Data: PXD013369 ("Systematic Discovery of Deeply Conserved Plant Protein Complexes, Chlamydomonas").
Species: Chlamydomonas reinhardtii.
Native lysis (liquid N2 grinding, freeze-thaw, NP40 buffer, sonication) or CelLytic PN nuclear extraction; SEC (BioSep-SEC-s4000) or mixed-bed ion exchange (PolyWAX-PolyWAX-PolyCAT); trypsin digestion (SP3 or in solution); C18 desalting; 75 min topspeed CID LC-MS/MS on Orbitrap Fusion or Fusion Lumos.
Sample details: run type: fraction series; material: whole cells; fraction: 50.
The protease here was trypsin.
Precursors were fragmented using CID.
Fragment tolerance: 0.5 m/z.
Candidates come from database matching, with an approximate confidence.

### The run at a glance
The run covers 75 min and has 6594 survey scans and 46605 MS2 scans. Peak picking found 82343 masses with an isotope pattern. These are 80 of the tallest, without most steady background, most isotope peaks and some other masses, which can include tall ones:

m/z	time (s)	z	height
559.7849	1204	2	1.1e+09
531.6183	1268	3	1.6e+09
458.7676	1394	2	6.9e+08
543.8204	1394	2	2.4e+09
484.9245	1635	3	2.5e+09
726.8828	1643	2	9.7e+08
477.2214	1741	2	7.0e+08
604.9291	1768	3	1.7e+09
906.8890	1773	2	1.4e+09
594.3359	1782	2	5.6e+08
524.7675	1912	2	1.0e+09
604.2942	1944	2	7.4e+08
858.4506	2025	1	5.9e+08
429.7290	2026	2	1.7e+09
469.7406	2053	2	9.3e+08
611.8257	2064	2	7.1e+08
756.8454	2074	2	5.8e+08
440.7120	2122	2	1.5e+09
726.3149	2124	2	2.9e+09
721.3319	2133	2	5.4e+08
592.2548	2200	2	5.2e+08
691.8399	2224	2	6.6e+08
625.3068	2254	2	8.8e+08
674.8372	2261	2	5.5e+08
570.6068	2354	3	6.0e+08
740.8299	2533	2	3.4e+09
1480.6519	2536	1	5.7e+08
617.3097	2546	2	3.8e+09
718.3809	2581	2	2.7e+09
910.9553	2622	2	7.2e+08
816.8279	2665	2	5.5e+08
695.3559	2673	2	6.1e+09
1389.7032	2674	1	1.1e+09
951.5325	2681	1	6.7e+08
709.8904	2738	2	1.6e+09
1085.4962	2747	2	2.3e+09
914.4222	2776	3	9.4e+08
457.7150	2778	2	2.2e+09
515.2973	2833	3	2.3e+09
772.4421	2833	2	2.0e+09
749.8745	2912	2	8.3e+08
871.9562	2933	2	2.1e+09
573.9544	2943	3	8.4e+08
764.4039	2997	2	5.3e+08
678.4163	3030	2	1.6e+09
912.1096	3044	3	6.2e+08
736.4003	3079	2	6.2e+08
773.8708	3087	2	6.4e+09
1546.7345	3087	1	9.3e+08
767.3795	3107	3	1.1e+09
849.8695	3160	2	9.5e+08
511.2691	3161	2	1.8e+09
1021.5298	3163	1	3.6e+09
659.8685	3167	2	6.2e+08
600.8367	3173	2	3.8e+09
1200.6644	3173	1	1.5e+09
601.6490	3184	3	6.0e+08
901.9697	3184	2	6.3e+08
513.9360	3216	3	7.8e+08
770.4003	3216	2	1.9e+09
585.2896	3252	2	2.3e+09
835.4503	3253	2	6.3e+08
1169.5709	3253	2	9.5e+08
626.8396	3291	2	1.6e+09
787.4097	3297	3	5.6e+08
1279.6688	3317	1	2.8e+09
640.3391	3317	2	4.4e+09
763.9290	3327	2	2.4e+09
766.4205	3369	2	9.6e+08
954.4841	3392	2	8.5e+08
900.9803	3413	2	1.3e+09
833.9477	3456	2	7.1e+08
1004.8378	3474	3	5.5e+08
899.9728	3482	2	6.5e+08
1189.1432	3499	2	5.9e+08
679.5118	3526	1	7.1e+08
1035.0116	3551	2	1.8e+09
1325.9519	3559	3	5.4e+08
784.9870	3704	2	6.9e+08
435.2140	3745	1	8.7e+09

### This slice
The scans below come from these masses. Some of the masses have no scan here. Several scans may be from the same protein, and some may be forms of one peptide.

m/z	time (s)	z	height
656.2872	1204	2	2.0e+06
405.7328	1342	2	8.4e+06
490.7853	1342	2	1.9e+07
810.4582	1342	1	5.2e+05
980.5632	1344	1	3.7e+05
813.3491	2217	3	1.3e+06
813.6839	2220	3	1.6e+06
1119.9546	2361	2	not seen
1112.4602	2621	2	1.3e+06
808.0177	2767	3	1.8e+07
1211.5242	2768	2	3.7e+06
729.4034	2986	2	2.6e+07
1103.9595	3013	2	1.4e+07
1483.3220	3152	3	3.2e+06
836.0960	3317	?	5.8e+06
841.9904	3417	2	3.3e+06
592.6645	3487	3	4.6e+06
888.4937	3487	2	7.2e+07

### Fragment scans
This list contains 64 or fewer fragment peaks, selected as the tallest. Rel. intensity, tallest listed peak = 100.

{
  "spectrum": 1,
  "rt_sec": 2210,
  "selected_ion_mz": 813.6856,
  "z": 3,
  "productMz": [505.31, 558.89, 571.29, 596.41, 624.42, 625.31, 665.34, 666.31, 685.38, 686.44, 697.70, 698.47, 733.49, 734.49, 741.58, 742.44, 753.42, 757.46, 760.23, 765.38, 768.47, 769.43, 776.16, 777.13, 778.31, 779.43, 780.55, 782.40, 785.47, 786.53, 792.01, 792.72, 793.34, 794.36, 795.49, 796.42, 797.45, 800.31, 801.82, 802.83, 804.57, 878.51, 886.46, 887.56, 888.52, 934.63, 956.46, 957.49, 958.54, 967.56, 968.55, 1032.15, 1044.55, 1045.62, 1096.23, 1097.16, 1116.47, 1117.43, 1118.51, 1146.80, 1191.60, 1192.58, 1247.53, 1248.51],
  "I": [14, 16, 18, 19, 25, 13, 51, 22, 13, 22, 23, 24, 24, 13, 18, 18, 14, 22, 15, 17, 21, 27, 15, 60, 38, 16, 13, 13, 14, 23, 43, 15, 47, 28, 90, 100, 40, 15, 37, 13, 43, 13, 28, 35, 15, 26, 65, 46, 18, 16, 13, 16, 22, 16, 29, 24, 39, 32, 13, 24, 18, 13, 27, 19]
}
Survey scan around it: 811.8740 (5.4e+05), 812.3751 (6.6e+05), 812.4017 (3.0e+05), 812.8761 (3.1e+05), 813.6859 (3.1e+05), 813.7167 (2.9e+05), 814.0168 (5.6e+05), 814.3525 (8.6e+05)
Top candidate: SKELLDAESAM[Oxidation]MC[Carbamidomethyl]YQC[Carbamidomethyl]EQTK with an M+1 precursor, very strong, 98%
Source protein: Uncharacterized protein (CHLRE_09g391450v5, A8IZR1)
Peak annotations:
505.31,y4
558.89,y8²⁺
571.29,b5
596.41,b11²⁺
624.42,y9²⁺
665.34,y5
666.31,y5 iso1
686.44,b6
697.70,y10²⁺
757.46,b7
777.13,y12²⁺
793.34,y6
794.36,y6 iso1
878.51,b15-H2O²⁺
886.46,b8
887.56,b15²⁺
934.63,y15²⁺
956.46,y7
957.49,y7 iso1
967.56,b16²⁺
1032.15,b17²⁺
1044.55,b10
1045.62,b10 iso1
1096.23,b18²⁺
1116.47,y8
1117.43,y8 iso1
1191.60,b11
1192.58,b11 iso1
1247.53,y9
1248.51,y9 iso1

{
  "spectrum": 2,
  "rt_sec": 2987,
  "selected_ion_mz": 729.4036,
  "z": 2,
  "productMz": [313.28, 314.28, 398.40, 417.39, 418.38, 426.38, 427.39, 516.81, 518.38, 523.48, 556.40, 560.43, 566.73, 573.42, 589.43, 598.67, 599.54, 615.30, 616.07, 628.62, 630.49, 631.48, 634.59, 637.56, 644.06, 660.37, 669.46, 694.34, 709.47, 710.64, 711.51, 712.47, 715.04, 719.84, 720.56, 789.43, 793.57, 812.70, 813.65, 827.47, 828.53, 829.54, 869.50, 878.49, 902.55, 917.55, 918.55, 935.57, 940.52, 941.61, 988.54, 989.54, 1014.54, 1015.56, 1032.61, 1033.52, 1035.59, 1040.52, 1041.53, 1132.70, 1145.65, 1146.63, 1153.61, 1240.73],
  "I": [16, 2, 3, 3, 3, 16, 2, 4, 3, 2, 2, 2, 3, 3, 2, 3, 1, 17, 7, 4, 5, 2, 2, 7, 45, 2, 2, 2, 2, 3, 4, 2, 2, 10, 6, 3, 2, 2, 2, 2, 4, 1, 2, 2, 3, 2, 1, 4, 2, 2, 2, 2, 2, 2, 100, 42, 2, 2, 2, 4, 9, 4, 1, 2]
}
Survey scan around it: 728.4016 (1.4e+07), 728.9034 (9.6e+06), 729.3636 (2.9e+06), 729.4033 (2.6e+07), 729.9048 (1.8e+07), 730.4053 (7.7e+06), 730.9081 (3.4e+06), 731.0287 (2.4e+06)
Top candidate: ALQLPGFTPESVAK, very strong, 99%
Source protein: a variant or close relative of Uncharacterized protein (CHLRE_09g391450v5, A8IZR1)
Peak annotations:
313.28,b3
398.40,a4
426.38,b4
427.39,b4 iso1
516.81,y10²⁺
573.42,y11²⁺
630.49,y6
631.48,y6 iso1
637.56,y12²⁺
720.56,prec-H2O²⁺
828.53,b8
829.54,b8 iso1
917.55,y9-H2O
935.57,y9
1032.61,y10
1033.52,y10 iso1
1145.65,y11
1146.63,y11 iso1
1240.73,b12

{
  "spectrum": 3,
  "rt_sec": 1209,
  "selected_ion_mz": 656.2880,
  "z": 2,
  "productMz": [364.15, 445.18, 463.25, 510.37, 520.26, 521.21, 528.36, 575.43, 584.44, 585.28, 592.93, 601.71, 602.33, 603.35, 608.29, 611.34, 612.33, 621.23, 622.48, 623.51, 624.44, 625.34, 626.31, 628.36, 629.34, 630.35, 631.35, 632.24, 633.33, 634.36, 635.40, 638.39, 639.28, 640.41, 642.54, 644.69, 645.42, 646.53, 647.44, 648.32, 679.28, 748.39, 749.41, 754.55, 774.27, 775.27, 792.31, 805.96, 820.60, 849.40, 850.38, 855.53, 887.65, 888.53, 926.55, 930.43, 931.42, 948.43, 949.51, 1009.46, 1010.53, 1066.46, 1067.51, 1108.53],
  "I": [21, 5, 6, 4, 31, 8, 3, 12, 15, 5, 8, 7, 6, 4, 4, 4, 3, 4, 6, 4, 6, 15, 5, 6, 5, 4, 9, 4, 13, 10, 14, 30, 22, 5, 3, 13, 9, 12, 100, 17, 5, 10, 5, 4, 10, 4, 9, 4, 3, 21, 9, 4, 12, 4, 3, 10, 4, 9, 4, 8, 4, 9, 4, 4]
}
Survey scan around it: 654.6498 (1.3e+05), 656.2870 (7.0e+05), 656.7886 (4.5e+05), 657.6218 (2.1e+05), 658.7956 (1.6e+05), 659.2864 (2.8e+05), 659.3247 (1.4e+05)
Top candidate: SGTGC[Carbamidomethyl]TDIGVC[Carbamidomethyl]GK, very strong, 99%
Source protein: Uncharacterized protein (CHLRE_09g391450v5, A8IZR1)
Peak annotations:
364.15,y3
520.26,y5
521.21,y5 iso1
575.43,y11-H2O²⁺
584.44,y11²⁺
633.33,y6
647.44,prec-H2O²⁺
679.28,b7
748.39,y7
749.41,y7 iso1
774.27,b8-H2O
775.27,b8-H2O iso1
792.31,b8
849.40,y8
850.38,y8 iso1
930.43,b10-H2O
931.42,b10-H2O iso1
948.43,b10
949.51,b10 iso1
1009.46,y9
1010.53,y9 iso1
1066.46,y10
1067.51,y10 iso1
1108.53,b11

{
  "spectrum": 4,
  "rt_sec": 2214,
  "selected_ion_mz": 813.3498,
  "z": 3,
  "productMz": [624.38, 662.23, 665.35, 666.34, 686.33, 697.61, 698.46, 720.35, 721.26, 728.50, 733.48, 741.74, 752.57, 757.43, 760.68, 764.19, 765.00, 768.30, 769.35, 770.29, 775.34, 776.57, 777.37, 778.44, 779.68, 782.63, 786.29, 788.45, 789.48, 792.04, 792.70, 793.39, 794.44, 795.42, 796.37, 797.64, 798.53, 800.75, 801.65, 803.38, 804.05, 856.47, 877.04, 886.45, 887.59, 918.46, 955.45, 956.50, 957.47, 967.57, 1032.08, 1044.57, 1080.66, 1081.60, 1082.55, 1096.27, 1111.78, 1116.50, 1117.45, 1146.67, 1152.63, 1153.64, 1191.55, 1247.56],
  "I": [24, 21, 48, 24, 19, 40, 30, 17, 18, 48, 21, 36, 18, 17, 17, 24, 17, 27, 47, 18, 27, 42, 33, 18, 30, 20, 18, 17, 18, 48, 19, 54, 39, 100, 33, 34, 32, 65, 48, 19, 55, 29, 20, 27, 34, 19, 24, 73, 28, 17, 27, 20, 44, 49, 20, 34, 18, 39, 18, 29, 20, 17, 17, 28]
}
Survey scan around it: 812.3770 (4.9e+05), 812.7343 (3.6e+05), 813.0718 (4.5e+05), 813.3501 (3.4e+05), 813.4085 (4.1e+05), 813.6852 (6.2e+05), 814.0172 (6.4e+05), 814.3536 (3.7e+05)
Top candidate: SKELLDAESAM[Oxidation]MC[Carbamidomethyl]YQC[Carbamidomethyl]EQTK, strong, 90%; or SKELLDAESAMM[Oxidation]C[Carbamidomethyl]YQC[Carbamidomethyl]EQTK, very weak, 5%
Same sequence; the site is what is uncertain.
Source protein: Uncharacterized protein (CHLRE_09g391450v5, A8IZR1)
Peak annotations, assuming the first:
662.23,b12²⁺
665.35,y5
666.34,y5 iso1
686.33,b6
741.74,b13²⁺
757.43,b7
775.34,y6-H2O
793.39,y6
877.04,y14²⁺
886.45,b8
887.59,b15²⁺
955.45,b9-H2O
956.50,y7
957.47,y7 iso1
967.57,b16²⁺
1032.08,b17²⁺
1044.57,b10
1096.27,b18²⁺
1116.50,y8
1117.45,y8 iso1
1146.67,b19²⁺
1191.55,b11
1247.56,y9

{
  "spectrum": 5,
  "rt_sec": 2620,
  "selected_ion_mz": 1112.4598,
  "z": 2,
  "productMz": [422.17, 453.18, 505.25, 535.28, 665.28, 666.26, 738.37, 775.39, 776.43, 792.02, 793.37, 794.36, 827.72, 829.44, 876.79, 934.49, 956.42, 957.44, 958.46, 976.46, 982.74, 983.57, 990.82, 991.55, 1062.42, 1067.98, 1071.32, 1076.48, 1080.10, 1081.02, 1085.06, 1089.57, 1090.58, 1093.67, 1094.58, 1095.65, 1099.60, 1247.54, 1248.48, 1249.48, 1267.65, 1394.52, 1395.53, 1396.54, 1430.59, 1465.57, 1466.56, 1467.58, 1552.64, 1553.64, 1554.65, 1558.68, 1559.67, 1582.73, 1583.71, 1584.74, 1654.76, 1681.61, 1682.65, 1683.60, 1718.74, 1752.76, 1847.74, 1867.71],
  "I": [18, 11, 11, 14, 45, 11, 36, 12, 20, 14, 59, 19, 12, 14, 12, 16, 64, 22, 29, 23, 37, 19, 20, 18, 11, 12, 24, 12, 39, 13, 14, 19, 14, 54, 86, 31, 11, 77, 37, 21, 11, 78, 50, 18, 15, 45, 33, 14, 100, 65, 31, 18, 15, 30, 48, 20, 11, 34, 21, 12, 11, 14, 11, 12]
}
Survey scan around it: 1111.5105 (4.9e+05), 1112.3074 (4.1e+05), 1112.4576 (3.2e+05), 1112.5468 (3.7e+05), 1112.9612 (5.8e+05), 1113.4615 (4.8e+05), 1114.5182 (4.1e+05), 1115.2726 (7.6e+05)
Top candidate: ELLDAESAM[Oxidation]MC[Carbamidomethyl]YQC[Carbamidomethyl]EQTK with an M+1 precursor, very strong, 99%
Source protein: Uncharacterized protein (CHLRE_09g391450v5, A8IZR1)
Peak annotations:
453.18,b4-H2O
505.25,y4
665.28,y5
666.26,y5 iso1
775.39,y6-H2O
793.37,y6
794.36,y6 iso1
829.44,b8
876.79,y14²⁺
934.49,y15²⁺
956.42,y7
957.44,y7 iso1
958.46,b9-H2O
976.46,b9
990.82,y16²⁺
1247.54,y9
1248.48,y9 iso1
1267.65,b11
1394.52,y10
1395.53,y10 iso1
1430.59,b12
1465.57,y11
1466.56,y11 iso1
1552.64,y12
1553.64,y12 iso1
1558.68,b13
1559.67,b13 iso1
1681.61,y13
1682.65,y13 iso1
1718.74,b14
1752.76,y14
1847.74,b15
1867.71,y15

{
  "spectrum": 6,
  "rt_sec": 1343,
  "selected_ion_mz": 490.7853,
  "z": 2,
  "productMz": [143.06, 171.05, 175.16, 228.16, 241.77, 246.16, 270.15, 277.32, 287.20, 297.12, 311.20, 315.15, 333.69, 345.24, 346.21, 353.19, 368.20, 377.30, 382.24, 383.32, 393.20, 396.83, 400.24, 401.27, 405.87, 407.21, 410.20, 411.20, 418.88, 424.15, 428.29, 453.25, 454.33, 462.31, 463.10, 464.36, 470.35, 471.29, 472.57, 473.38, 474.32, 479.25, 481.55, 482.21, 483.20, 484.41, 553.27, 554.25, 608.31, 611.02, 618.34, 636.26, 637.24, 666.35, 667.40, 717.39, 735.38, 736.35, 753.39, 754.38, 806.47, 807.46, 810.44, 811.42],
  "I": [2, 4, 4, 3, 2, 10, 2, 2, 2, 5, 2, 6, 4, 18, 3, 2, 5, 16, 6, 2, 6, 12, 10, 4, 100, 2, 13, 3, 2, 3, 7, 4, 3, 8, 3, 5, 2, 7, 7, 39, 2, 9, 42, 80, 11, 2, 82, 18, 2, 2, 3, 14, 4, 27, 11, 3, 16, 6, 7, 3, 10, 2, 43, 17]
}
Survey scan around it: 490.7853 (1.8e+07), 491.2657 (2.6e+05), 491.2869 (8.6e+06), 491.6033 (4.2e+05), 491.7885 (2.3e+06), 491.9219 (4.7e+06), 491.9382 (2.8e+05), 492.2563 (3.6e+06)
Top candidate: GLGSLAHVAR, very strong, 99%
Source protein: Uncharacterized protein (CHLRE_09g391450v5, A8IZR1)
Peak annotations:
143.06,a2
171.05,b2
175.16,y1
246.16,y2
287.20,a4
297.12,b4-H2O
315.15,b4
333.69,y6²⁺
345.24,y3
377.30,y7²⁺
396.83,y8-H2O²⁺
400.24,a5
405.87,y8²⁺
410.20,b5-H2O
411.20,b5-H2O iso1
428.29,b5
462.31,y9²⁺
471.29,a6
481.55,prec-H2O²⁺
553.27,y5
554.25,y5 iso1
618.34,b7-H2O
636.26,b7
637.24,b7 iso1
666.35,y6
667.40,y6 iso1
717.39,b8-H2O
735.38,b8
753.39,y7
754.38,y7 iso1
806.47,b9
807.46,b9 iso1
810.44,y8
811.42,y8 iso1

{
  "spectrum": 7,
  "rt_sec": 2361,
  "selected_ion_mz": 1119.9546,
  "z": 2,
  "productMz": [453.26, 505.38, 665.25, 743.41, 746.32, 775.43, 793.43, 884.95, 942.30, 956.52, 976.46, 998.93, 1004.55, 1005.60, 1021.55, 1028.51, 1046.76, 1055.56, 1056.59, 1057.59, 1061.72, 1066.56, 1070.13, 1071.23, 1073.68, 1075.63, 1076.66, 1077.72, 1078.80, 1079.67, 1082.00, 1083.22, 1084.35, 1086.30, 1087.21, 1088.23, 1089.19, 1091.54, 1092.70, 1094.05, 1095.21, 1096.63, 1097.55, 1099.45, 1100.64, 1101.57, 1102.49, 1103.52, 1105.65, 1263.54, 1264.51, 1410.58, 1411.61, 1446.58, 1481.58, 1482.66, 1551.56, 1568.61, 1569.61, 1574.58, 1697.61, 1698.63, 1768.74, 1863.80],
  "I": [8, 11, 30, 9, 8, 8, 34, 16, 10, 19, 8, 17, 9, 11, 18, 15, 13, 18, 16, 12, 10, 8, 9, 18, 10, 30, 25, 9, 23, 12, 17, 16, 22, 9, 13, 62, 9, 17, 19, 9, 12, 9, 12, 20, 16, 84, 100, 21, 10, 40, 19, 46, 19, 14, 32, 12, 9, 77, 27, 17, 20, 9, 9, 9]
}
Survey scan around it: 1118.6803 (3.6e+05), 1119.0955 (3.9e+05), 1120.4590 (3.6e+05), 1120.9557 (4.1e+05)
Relative to scan 4, this peptide measures about 199.13 Da lighter. Recurring here: scan 4's y5, y6 and y7.
Top candidate: ELLDAESAM[Oxidation]M[Oxidation]C[Carbamidomethyl]YQC[Carbamidomethyl]EQTK, very strong, 99%
Source protein: Uncharacterized protein (CHLRE_09g391450v5, A8IZR1)
Peak annotations:
453.26,b4-H2O
505.38,y4
665.25,y5
775.43,y6-H2O
793.43,y6
884.95,y14²⁺
942.30,y15²⁺
956.52,y7
976.46,b9
998.93,y16²⁺
1055.56,y17²⁺
1099.45,y8-NH3
1100.64,y8-NH3 iso1
1263.54,y9
1264.51,y9 iso1
1410.58,y10
1411.61,y10 iso1
1446.58,b12
1481.58,y11
1482.66,y11 iso1
1551.56,y12-NH3
1568.61,y12
1569.61,y12 iso1
1574.58,b13
1697.61,y13
1698.63,y13 iso1
1768.74,y14
1863.80,b15

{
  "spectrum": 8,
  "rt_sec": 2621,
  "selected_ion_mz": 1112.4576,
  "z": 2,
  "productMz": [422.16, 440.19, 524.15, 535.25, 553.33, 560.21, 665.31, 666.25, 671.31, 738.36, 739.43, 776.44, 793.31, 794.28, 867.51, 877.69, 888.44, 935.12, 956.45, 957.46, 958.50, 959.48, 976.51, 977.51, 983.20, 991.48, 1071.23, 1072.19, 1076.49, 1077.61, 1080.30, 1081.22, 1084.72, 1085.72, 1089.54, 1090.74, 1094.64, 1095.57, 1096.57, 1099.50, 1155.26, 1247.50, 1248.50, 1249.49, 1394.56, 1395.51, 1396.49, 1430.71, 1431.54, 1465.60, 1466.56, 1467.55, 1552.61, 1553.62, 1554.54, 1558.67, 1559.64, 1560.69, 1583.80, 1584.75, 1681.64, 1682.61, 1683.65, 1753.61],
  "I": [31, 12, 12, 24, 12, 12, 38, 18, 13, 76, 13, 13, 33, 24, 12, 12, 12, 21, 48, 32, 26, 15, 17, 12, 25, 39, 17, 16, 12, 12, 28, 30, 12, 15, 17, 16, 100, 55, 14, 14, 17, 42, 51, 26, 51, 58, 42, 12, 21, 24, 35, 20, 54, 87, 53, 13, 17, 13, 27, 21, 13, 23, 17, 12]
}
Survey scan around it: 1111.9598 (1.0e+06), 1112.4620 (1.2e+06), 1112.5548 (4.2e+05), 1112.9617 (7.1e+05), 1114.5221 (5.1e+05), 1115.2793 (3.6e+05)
Top candidate: ELLDAESAM[Oxidation]MC[Carbamidomethyl]YQC[Carbamidomethyl]EQTK with an M+1 precursor, moderate, 80%; or ELLDAESAM[Oxidation]MC[Carbamidomethyl]YQ[Deamidated]C[Carbamidomethyl]EQTK, very weak, 5%; or other, very weak, 15%
Deamidation and a 13C precursor both add about 1 Da.
Source protein: Uncharacterized protein (CHLRE_09g391450v5, A8IZR1)
Peak annotations, assuming the first:
665.31,y5
666.25,y5 iso1
671.31,b6
776.44,y6-NH3
793.31,y6
956.45,y7
957.46,y7 iso1
976.51,b9
977.51,b9 iso1
1089.54,b10-H2O
1099.50,y8-NH3
1247.50,y9
1394.56,y10
1430.71,b12
1465.60,y11
1552.61,y12
1558.67,b13
1681.64,y13

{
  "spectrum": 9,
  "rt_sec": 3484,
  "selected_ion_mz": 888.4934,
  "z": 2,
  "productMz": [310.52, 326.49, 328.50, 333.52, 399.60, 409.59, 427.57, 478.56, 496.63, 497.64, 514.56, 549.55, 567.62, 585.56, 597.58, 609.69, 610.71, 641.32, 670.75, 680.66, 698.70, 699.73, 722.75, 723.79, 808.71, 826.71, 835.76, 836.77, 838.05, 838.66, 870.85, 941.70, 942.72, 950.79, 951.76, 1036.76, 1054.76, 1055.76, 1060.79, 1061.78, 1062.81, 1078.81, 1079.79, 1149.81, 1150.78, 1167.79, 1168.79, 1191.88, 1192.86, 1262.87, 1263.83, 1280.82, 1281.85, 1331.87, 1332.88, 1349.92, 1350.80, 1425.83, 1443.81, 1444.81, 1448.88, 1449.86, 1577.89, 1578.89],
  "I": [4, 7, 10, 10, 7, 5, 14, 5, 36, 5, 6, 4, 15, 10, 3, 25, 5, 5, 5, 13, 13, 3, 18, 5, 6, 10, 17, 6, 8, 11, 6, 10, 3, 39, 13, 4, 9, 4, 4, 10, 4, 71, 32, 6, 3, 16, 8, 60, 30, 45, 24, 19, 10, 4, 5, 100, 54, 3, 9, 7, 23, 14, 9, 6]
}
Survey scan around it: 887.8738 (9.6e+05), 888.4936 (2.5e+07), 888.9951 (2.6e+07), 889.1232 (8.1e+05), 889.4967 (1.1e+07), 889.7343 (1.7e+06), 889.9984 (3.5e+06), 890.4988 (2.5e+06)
Top candidate: TPEVSALQDLLIYSVK, very strong, 99%
Source protein: Uncharacterized protein (CHLRE_09g391450v5, A8IZR1)
Peak annotations:
310.52,b3-H2O
328.50,b3
333.52,y3
399.60,a4
409.59,b4-H2O
427.57,b4
478.56,y4-H2O
496.63,y4
497.64,y4 iso1
514.56,b5
567.62,b6-H2O
585.56,b6
609.69,y5
610.71,y5 iso1
670.75,a7
680.66,b7-H2O
698.70,b7
699.73,b7 iso1
722.75,y6
723.79,y6 iso1
808.71,b8-H2O
826.71,b8
835.76,y7
836.77,y7 iso1
941.70,b9
942.72,b9 iso1
950.79,y8
951.76,y8 iso1
1036.76,b10-H2O
1054.76,b10
1055.76,b10 iso1
1060.79,y9-H2O
1061.78,y9-NH3
1062.81,y9-NH3 iso1
1078.81,y9
1079.79,y9 iso1
1149.81,b11-H2O
1167.79,b11
1168.79,b11 iso1
1191.88,y10
1192.86,y10 iso1
1262.87,y11
1263.83,y11 iso1
1280.82,b12
1281.85,b12 iso1
1331.87,y12-H2O
1332.88,y12-NH3
1349.92,y12
1350.80,y12 iso1
1425.83,b13-H2O
1443.81,b13
1444.81,b13 iso1
1448.88,y13
1449.86,y13 iso1
1577.89,y14
1578.89,y14 iso1

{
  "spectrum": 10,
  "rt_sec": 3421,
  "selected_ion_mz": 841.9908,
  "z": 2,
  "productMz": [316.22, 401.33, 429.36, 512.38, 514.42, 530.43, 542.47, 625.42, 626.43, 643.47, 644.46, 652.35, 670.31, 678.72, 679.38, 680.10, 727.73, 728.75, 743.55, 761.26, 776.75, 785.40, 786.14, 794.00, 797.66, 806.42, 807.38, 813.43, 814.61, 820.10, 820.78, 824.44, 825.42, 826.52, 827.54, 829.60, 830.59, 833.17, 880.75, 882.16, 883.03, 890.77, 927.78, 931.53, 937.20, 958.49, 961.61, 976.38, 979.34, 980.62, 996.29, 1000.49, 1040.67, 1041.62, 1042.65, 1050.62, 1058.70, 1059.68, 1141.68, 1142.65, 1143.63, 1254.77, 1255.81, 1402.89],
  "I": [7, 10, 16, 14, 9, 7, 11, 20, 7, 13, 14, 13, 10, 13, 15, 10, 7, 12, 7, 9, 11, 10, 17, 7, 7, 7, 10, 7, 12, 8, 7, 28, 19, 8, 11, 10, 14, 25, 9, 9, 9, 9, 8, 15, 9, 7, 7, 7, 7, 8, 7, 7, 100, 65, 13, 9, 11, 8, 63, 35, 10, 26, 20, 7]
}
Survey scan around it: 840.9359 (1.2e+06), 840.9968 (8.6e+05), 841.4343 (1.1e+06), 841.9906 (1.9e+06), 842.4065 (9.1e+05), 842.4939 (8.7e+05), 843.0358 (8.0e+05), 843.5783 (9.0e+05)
Top candidate: LPAFLTPEAVGVLVEK, strong, 90%
Source protein: a variant or close relative of Uncharacterized protein (CHLRE_09g391450v5, A8IZR1)
Peak annotations:
401.33,a4
429.36,b4
514.42,a5
542.47,b5
625.42,b6-H2O
643.47,b6
644.46,y6
743.55,y7
797.66,y8-NH3
814.61,y8
833.17,prec-H2O²⁺
1040.67,y10
1041.62,y10 iso1
1141.68,y11
1142.65,y11 iso1
1254.77,y12
1255.81,y12 iso1

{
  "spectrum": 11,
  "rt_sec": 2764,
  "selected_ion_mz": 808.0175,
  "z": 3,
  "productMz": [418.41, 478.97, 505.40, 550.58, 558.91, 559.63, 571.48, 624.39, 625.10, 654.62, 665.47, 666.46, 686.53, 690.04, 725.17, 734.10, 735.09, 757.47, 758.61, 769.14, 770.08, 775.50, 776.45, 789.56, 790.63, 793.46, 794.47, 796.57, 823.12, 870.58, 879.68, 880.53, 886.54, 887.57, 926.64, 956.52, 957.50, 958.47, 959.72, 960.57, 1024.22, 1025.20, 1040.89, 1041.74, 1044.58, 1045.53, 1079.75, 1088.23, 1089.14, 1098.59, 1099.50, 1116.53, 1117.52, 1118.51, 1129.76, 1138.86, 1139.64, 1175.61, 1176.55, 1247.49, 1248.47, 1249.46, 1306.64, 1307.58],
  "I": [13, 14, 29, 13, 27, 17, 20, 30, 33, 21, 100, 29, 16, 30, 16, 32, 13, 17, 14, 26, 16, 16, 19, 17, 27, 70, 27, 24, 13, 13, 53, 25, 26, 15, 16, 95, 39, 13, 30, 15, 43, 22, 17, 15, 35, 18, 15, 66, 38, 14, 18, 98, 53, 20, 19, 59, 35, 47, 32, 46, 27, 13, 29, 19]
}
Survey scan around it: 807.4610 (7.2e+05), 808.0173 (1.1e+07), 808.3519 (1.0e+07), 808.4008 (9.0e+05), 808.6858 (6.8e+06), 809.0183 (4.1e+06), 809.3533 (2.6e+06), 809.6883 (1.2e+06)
Against scan 4, this peptide measures about 16.00 Da lighter. Shared peaks include that scan's b7, b8, b10, y5, y6, y7, y8 and y9. Moved by the same mass, divided by the ion's charge: that scan's b11 to 1175.61, b13²⁺ to 734.10, b15²⁺ to 879.68, b16²⁺ to 959.72, b17²⁺ to 1024.22.
Top candidate: SKELLDAESAMMC[Carbamidomethyl]YQC[Carbamidomethyl]EQTK, very strong, 99%
Source protein: Uncharacterized protein (CHLRE_09g391450v5, A8IZR1)
Peak annotations:
478.97,y7²⁺
505.40,y4
558.91,y8²⁺
571.48,b5
624.39,y9²⁺
665.47,y5
666.46,y5 iso1
686.53,b6
690.04,y10²⁺
734.10,b13²⁺
757.47,b7
769.14,y12²⁺
776.45,y6-NH3
793.46,y6
794.47,y6 iso1
870.58,b15-H2O²⁺
879.68,b15²⁺
886.54,b8
887.57,b8 iso1
926.64,y15²⁺
956.52,y7
957.50,y7 iso1
959.72,b16²⁺
1024.22,b17²⁺
1044.58,b10
1045.53,b10 iso1
1088.23,b18²⁺
1099.50,y8-NH3
1116.53,y8
1117.52,y8 iso1
1129.76,b19-H2O²⁺
1138.86,b19²⁺
1175.61,b11
1176.55,b11 iso1
1247.49,y9
1248.47,y9 iso1
1306.64,b12
1307.58,b12 iso1

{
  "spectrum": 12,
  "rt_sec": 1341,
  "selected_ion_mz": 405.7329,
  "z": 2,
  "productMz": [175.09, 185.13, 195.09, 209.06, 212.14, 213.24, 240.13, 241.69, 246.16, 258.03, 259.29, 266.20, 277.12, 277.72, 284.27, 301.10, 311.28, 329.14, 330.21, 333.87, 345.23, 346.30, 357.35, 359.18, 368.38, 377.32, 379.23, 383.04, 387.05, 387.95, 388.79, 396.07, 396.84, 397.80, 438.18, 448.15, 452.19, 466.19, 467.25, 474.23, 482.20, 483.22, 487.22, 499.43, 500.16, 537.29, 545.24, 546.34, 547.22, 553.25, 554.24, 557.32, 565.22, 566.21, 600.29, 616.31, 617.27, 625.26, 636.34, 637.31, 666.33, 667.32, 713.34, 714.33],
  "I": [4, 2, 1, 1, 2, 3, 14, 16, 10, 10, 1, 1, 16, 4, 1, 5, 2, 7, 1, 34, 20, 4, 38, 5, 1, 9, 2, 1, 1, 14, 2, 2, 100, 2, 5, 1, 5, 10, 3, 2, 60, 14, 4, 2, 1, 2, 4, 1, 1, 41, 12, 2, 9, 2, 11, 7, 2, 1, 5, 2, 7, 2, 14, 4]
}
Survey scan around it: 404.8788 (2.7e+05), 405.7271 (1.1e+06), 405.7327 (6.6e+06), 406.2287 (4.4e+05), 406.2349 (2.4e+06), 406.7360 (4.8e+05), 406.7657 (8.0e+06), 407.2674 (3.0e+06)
Compared with scan 6, the neutral mass is about 170.10 Da lighter. The two peak together, so the shorter may have broken off the longer in the ion source. Shared peaks include scan 6's y1, y2, y3, y5, y6, y6²⁺ and y7²⁺. Moved by the same mass: scan 6's b5 to 258.03 (b3 here), b7 to 466.19 (b5 here), b8 to 565.22 (b6 here), b9 to 636.34 (b7 here).
Top candidate: GSLAHVAR, very strong, 99%
Source protein: Uncharacterized protein (CHLRE_09g391450v5, A8IZR1)
Peak annotations:
175.09,y1
240.13,b3-H2O
241.69,y4²⁺
246.16,y2
258.03,b3
277.12,y5²⁺
301.10,a4
329.14,b4
333.87,y6²⁺
345.23,y3
377.32,y7²⁺
396.84,prec-H2O²⁺
438.18,a5
466.19,b5
467.25,b5 iso1
482.20,y4
483.22,y4 iso1
553.25,y5
554.24,y5 iso1
565.22,b6
566.21,b6 iso1
636.34,b7
637.31,b7 iso1
666.33,y6
667.32,y6 iso1

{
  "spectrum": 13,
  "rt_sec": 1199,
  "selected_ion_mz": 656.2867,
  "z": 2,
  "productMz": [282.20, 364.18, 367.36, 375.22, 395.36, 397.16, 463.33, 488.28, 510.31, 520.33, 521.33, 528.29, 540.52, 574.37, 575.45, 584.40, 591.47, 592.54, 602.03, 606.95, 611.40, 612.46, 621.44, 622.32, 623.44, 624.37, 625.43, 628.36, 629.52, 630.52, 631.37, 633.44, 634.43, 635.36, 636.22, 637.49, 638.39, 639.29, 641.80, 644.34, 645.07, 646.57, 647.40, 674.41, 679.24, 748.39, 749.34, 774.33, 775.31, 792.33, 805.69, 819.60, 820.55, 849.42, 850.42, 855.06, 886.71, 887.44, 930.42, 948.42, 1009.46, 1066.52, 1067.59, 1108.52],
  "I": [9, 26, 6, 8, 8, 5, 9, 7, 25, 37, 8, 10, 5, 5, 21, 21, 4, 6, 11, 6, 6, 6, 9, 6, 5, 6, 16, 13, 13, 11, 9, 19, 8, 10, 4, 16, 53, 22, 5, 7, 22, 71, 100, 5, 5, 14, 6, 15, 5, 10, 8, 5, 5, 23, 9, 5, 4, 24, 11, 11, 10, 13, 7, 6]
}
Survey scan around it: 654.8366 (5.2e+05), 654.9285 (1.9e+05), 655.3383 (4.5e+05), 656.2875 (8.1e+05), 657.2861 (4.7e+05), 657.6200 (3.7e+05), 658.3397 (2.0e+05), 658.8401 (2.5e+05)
The same precursor as scan 3 and at about the same time. The peaks in common include scan 3's y3, y5, y6, y7, y8, y9, y10 and y11²⁺.
Top candidate: SGTGC[Carbamidomethyl]TDIGVC[Carbamidomethyl]GK, very strong, 99%
Source protein: Uncharacterized protein (CHLRE_09g391450v5, A8IZR1)
Peak annotations:
364.18,y3
463.33,y4 or b5
520.33,y5
521.33,y5 iso1
575.45,y11-H2O²⁺
584.40,y11²⁺
633.44,y6
634.43,y6 iso1
647.40,prec-H2O²⁺
679.24,b7
748.39,y7
749.34,y7 iso1
774.33,b8-H2O
775.31,b8-H2O iso1
792.33,b8
849.42,y8
850.42,y8 iso1
930.42,b10-H2O
948.42,b10
1009.46,y9
1066.52,y10
1067.59,y10 iso1
1108.52,b11

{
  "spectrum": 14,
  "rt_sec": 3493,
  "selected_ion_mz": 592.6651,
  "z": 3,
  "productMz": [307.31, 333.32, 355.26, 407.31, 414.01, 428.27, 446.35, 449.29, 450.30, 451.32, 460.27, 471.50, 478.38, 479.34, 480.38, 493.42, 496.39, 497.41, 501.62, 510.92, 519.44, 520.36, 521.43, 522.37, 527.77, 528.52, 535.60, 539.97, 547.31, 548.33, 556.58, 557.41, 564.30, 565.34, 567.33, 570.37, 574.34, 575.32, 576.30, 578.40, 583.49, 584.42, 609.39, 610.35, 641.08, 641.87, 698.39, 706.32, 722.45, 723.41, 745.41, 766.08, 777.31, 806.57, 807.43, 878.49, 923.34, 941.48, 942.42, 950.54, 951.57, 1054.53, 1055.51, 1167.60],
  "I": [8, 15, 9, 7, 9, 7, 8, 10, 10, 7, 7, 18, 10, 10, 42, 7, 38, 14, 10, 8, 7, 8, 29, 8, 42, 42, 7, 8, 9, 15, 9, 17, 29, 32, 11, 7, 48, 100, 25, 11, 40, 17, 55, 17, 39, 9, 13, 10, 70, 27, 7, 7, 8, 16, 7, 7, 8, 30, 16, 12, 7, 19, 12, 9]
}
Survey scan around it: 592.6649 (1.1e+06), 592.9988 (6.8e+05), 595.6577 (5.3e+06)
The same neutral mass as scan 9, at another charge and at about the same time. The peaks in common include that scan's b9, b10, b11, y3, y4, y5, y6 and y8.
Top candidate: TPEVSALQDLLIYSVK, strong, 90%
Source protein: Uncharacterized protein (CHLRE_09g391450v5, A8IZR1)
Peak annotations:
333.32,y3
414.01,b8²⁺
471.50,b9²⁺
496.39,y4
497.41,y4 iso1
527.77,b10²⁺
539.97,y9²⁺
567.33,b6-H2O
575.32,b11-H2O²⁺
609.39,y5
610.35,y5 iso1
641.08,b12²⁺
698.39,b7
722.45,y6
723.41,y6 iso1
766.08,b14²⁺
806.57,b15-H2O²⁺
941.48,b9
942.42,b9 iso1
950.54,y8
951.57,y8 iso1
1054.53,b10
1055.51,b10 iso1
1167.60,b11

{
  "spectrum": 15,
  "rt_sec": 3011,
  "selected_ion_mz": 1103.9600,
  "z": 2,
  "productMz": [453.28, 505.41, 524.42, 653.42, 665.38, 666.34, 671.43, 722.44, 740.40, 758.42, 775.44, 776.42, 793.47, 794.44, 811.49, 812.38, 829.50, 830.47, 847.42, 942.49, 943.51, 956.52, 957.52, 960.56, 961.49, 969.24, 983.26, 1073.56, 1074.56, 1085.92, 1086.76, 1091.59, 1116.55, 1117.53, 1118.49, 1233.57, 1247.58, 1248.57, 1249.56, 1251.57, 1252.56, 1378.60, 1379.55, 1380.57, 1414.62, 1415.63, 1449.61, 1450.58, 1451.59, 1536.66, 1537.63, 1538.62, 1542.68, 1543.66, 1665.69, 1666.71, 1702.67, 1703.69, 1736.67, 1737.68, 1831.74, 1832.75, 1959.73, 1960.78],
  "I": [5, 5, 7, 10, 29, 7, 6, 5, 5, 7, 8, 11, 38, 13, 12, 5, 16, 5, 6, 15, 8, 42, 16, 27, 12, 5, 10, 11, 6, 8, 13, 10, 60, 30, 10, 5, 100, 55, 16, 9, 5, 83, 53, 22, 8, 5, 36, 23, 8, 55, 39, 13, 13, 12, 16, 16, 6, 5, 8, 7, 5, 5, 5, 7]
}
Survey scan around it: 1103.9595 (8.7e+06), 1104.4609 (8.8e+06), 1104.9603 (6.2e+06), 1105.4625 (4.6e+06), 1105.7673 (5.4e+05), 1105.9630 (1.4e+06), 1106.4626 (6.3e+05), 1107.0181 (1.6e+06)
Relative to scan 7, the neutral mass is about 31.99 Da lighter. Shared peaks include that scan's y4, y5, y6 and y7. Shifted by that mass: that scan's b12 to 1414.62, b13 to 1542.68, b15 to 1831.74, y10 to 1378.60, y11 to 1449.61.
Top candidate: ELLDAESAMMC[Carbamidomethyl]YQC[Carbamidomethyl]EQTK, very strong, 99%
Source protein: Uncharacterized protein (CHLRE_09g391450v5, A8IZR1)
Peak annotations:
453.28,b4-H2O
505.41,y4
524.42,b5-H2O
653.42,b6-H2O
665.38,y5
666.34,y5 iso1
671.43,b6
740.40,b7-H2O
758.42,b7
775.44,y6-H2O
776.42,y6-NH3
793.47,y6
794.44,y6 iso1
811.49,b8-H2O
812.38,b8-H2O iso1
829.50,b8
830.47,b8 iso1
942.49,b9-H2O
956.52,y7
957.52,y7 iso1
960.56,b9
961.49,b9 iso1
983.26,y16²⁺
1073.56,b10-H2O
1091.59,b10
1116.55,y8
1117.53,y8 iso1
1233.57,b11-H2O
1247.58,y9
1248.57,y9 iso1
1251.57,b11
1252.56,b11 iso1
1378.60,y10
1379.55,y10 iso1
1414.62,b12
1415.63,b12 iso1
1449.61,y11
1450.58,y11 iso1
1536.66,y12
1537.63,y12 iso1
1542.68,b13
1543.66,b13 iso1
1665.69,y13
1666.71,y13 iso1
1702.67,b14
1703.69,b14 iso1
1736.67,y14
1737.68,y14 iso1
1831.74,b15
1832.75,b15 iso1
1959.73,b16
1960.78,b16 iso1

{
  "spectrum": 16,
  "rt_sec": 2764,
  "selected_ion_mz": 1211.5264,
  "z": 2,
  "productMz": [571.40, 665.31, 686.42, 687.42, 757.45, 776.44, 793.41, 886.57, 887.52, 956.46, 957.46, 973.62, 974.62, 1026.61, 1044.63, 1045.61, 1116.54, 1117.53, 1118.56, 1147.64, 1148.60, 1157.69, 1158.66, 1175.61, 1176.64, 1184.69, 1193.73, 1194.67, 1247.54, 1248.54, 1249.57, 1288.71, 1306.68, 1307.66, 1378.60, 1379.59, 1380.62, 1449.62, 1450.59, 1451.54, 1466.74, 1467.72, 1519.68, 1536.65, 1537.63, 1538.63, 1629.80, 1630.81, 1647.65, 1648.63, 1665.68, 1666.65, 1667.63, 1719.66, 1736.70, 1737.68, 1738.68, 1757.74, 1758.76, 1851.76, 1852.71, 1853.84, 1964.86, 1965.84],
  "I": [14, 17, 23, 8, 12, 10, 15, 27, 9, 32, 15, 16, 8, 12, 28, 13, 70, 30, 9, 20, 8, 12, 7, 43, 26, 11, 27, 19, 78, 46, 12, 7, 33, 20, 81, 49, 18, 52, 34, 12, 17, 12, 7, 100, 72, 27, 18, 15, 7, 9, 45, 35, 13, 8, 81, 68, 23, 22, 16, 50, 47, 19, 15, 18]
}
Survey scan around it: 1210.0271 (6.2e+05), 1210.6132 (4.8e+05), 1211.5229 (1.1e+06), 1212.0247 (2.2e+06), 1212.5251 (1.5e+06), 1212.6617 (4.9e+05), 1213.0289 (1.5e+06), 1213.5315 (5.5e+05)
Same neutral mass as scan 11, in a different charge state and at about the same time. The peaks in common include scan 11's b10, b11, b12, y5, y6, y7, y8 and y9.
Top candidate: SKELLDAESAMMC[Carbamidomethyl]YQC[Carbamidomethyl]EQTK, very strong, 99%
Source protein: Uncharacterized protein (CHLRE_09g391450v5, A8IZR1)
Peak annotations:
571.40,b5
665.31,y5
686.42,b6
687.42,b6 iso1
757.45,b7
776.44,y6-NH3
793.41,y6
886.57,b8
887.52,b8 iso1
956.46,y7
957.46,y7 iso1
973.62,b9
974.62,b9 iso1
1026.61,b10-H2O
1044.63,b10
1045.61,b10 iso1
1116.54,y8
1117.53,y8 iso1
1147.64,a11
1157.69,b11-H2O
1175.61,b11
1176.64,b11 iso1
1247.54,y9
1248.54,y9 iso1
1288.71,b12-H2O
1306.68,b12
1307.66,b12 iso1
1378.60,y10
1379.59,y10 iso1
1449.62,y11
1450.59,y11 iso1
1466.74,b13
1467.72,b13 iso1
1519.68,y12-NH3
1536.65,y12
1537.63,y12 iso1
1629.80,b14
1630.81,b14 iso1
1647.65,y13-H2O
1648.63,y13-NH3
1665.68,y13
1666.65,y13 iso1
1719.66,y14-NH3
1736.70,y14
1737.68,y14 iso1
1757.74,b15
1758.76,b15 iso1
1851.76,y15
1852.71,y15 iso1
1964.86,y16
1965.84,y16 iso1

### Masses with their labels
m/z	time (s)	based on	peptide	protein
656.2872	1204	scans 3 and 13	SGTGC[Carbamidomethyl]TDIGVC[Carbamidomethyl]GK	Uncharacterized protein (A8IZR1)
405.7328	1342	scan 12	GSLAHVAR	Uncharacterized protein (A8IZR1)
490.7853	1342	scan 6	GLGSLAHVAR	Uncharacterized protein (A8IZR1)
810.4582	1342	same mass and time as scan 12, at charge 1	GSLAHVAR	Uncharacterized protein (A8IZR1)
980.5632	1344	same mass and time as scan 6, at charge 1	GLGSLAHVAR	Uncharacterized protein (A8IZR1)
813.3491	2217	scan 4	SKELLDAESAM[Oxidation]MC[Carbamidomethyl]YQC[Carbamidomethyl]EQTK (site uncertain)	Uncharacterized protein (A8IZR1)
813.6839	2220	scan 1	SKELLDAESAM[Oxidation]MC[Carbamidomethyl]YQC[Carbamidomethyl]EQTK with an M+1 precursor	Uncharacterized protein (A8IZR1)
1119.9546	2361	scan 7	ELLDAESAM[Oxidation]M[Oxidation]C[Carbamidomethyl]YQC[Carbamidomethyl]EQTK	Uncharacterized protein (A8IZR1)
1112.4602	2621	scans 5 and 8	ELLDAESAM[Oxidation]MC[Carbamidomethyl]YQC[Carbamidomethyl]EQTK with an M+1 precursor	Uncharacterized protein (A8IZR1)
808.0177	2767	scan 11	SKELLDAESAMMC[Carbamidomethyl]YQC[Carbamidomethyl]EQTK	Uncharacterized protein (A8IZR1)
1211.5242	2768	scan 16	SKELLDAESAMMC[Carbamidomethyl]YQC[Carbamidomethyl]EQTK	Uncharacterized protein (A8IZR1)
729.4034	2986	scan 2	ALQLPGFTPESVAK	a variant or close relative of Uncharacterized protein (A8IZR1)
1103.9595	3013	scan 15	ELLDAESAMMC[Carbamidomethyl]YQC[Carbamidomethyl]EQTK	Uncharacterized protein (A8IZR1)
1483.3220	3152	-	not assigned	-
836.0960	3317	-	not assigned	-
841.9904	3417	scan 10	LPAFLTPEAVGVLVEK	a variant or close relative of Uncharacterized protein (A8IZR1)
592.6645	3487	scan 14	TPEVSALQDLLIYSVK	Uncharacterized protein (A8IZR1)
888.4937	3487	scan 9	TPEVSALQDLLIYSVK	Uncharacterized protein (A8IZR1)

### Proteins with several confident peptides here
- Scans 1, 2, 3, 4, 5, 6, 7, 8, 9, 10, 11, 12, 13, 14, 15 and 16: 8 peptides of Uncharacterized protein (CHLRE_09g391450v5, A8IZR1) or of its close relatives.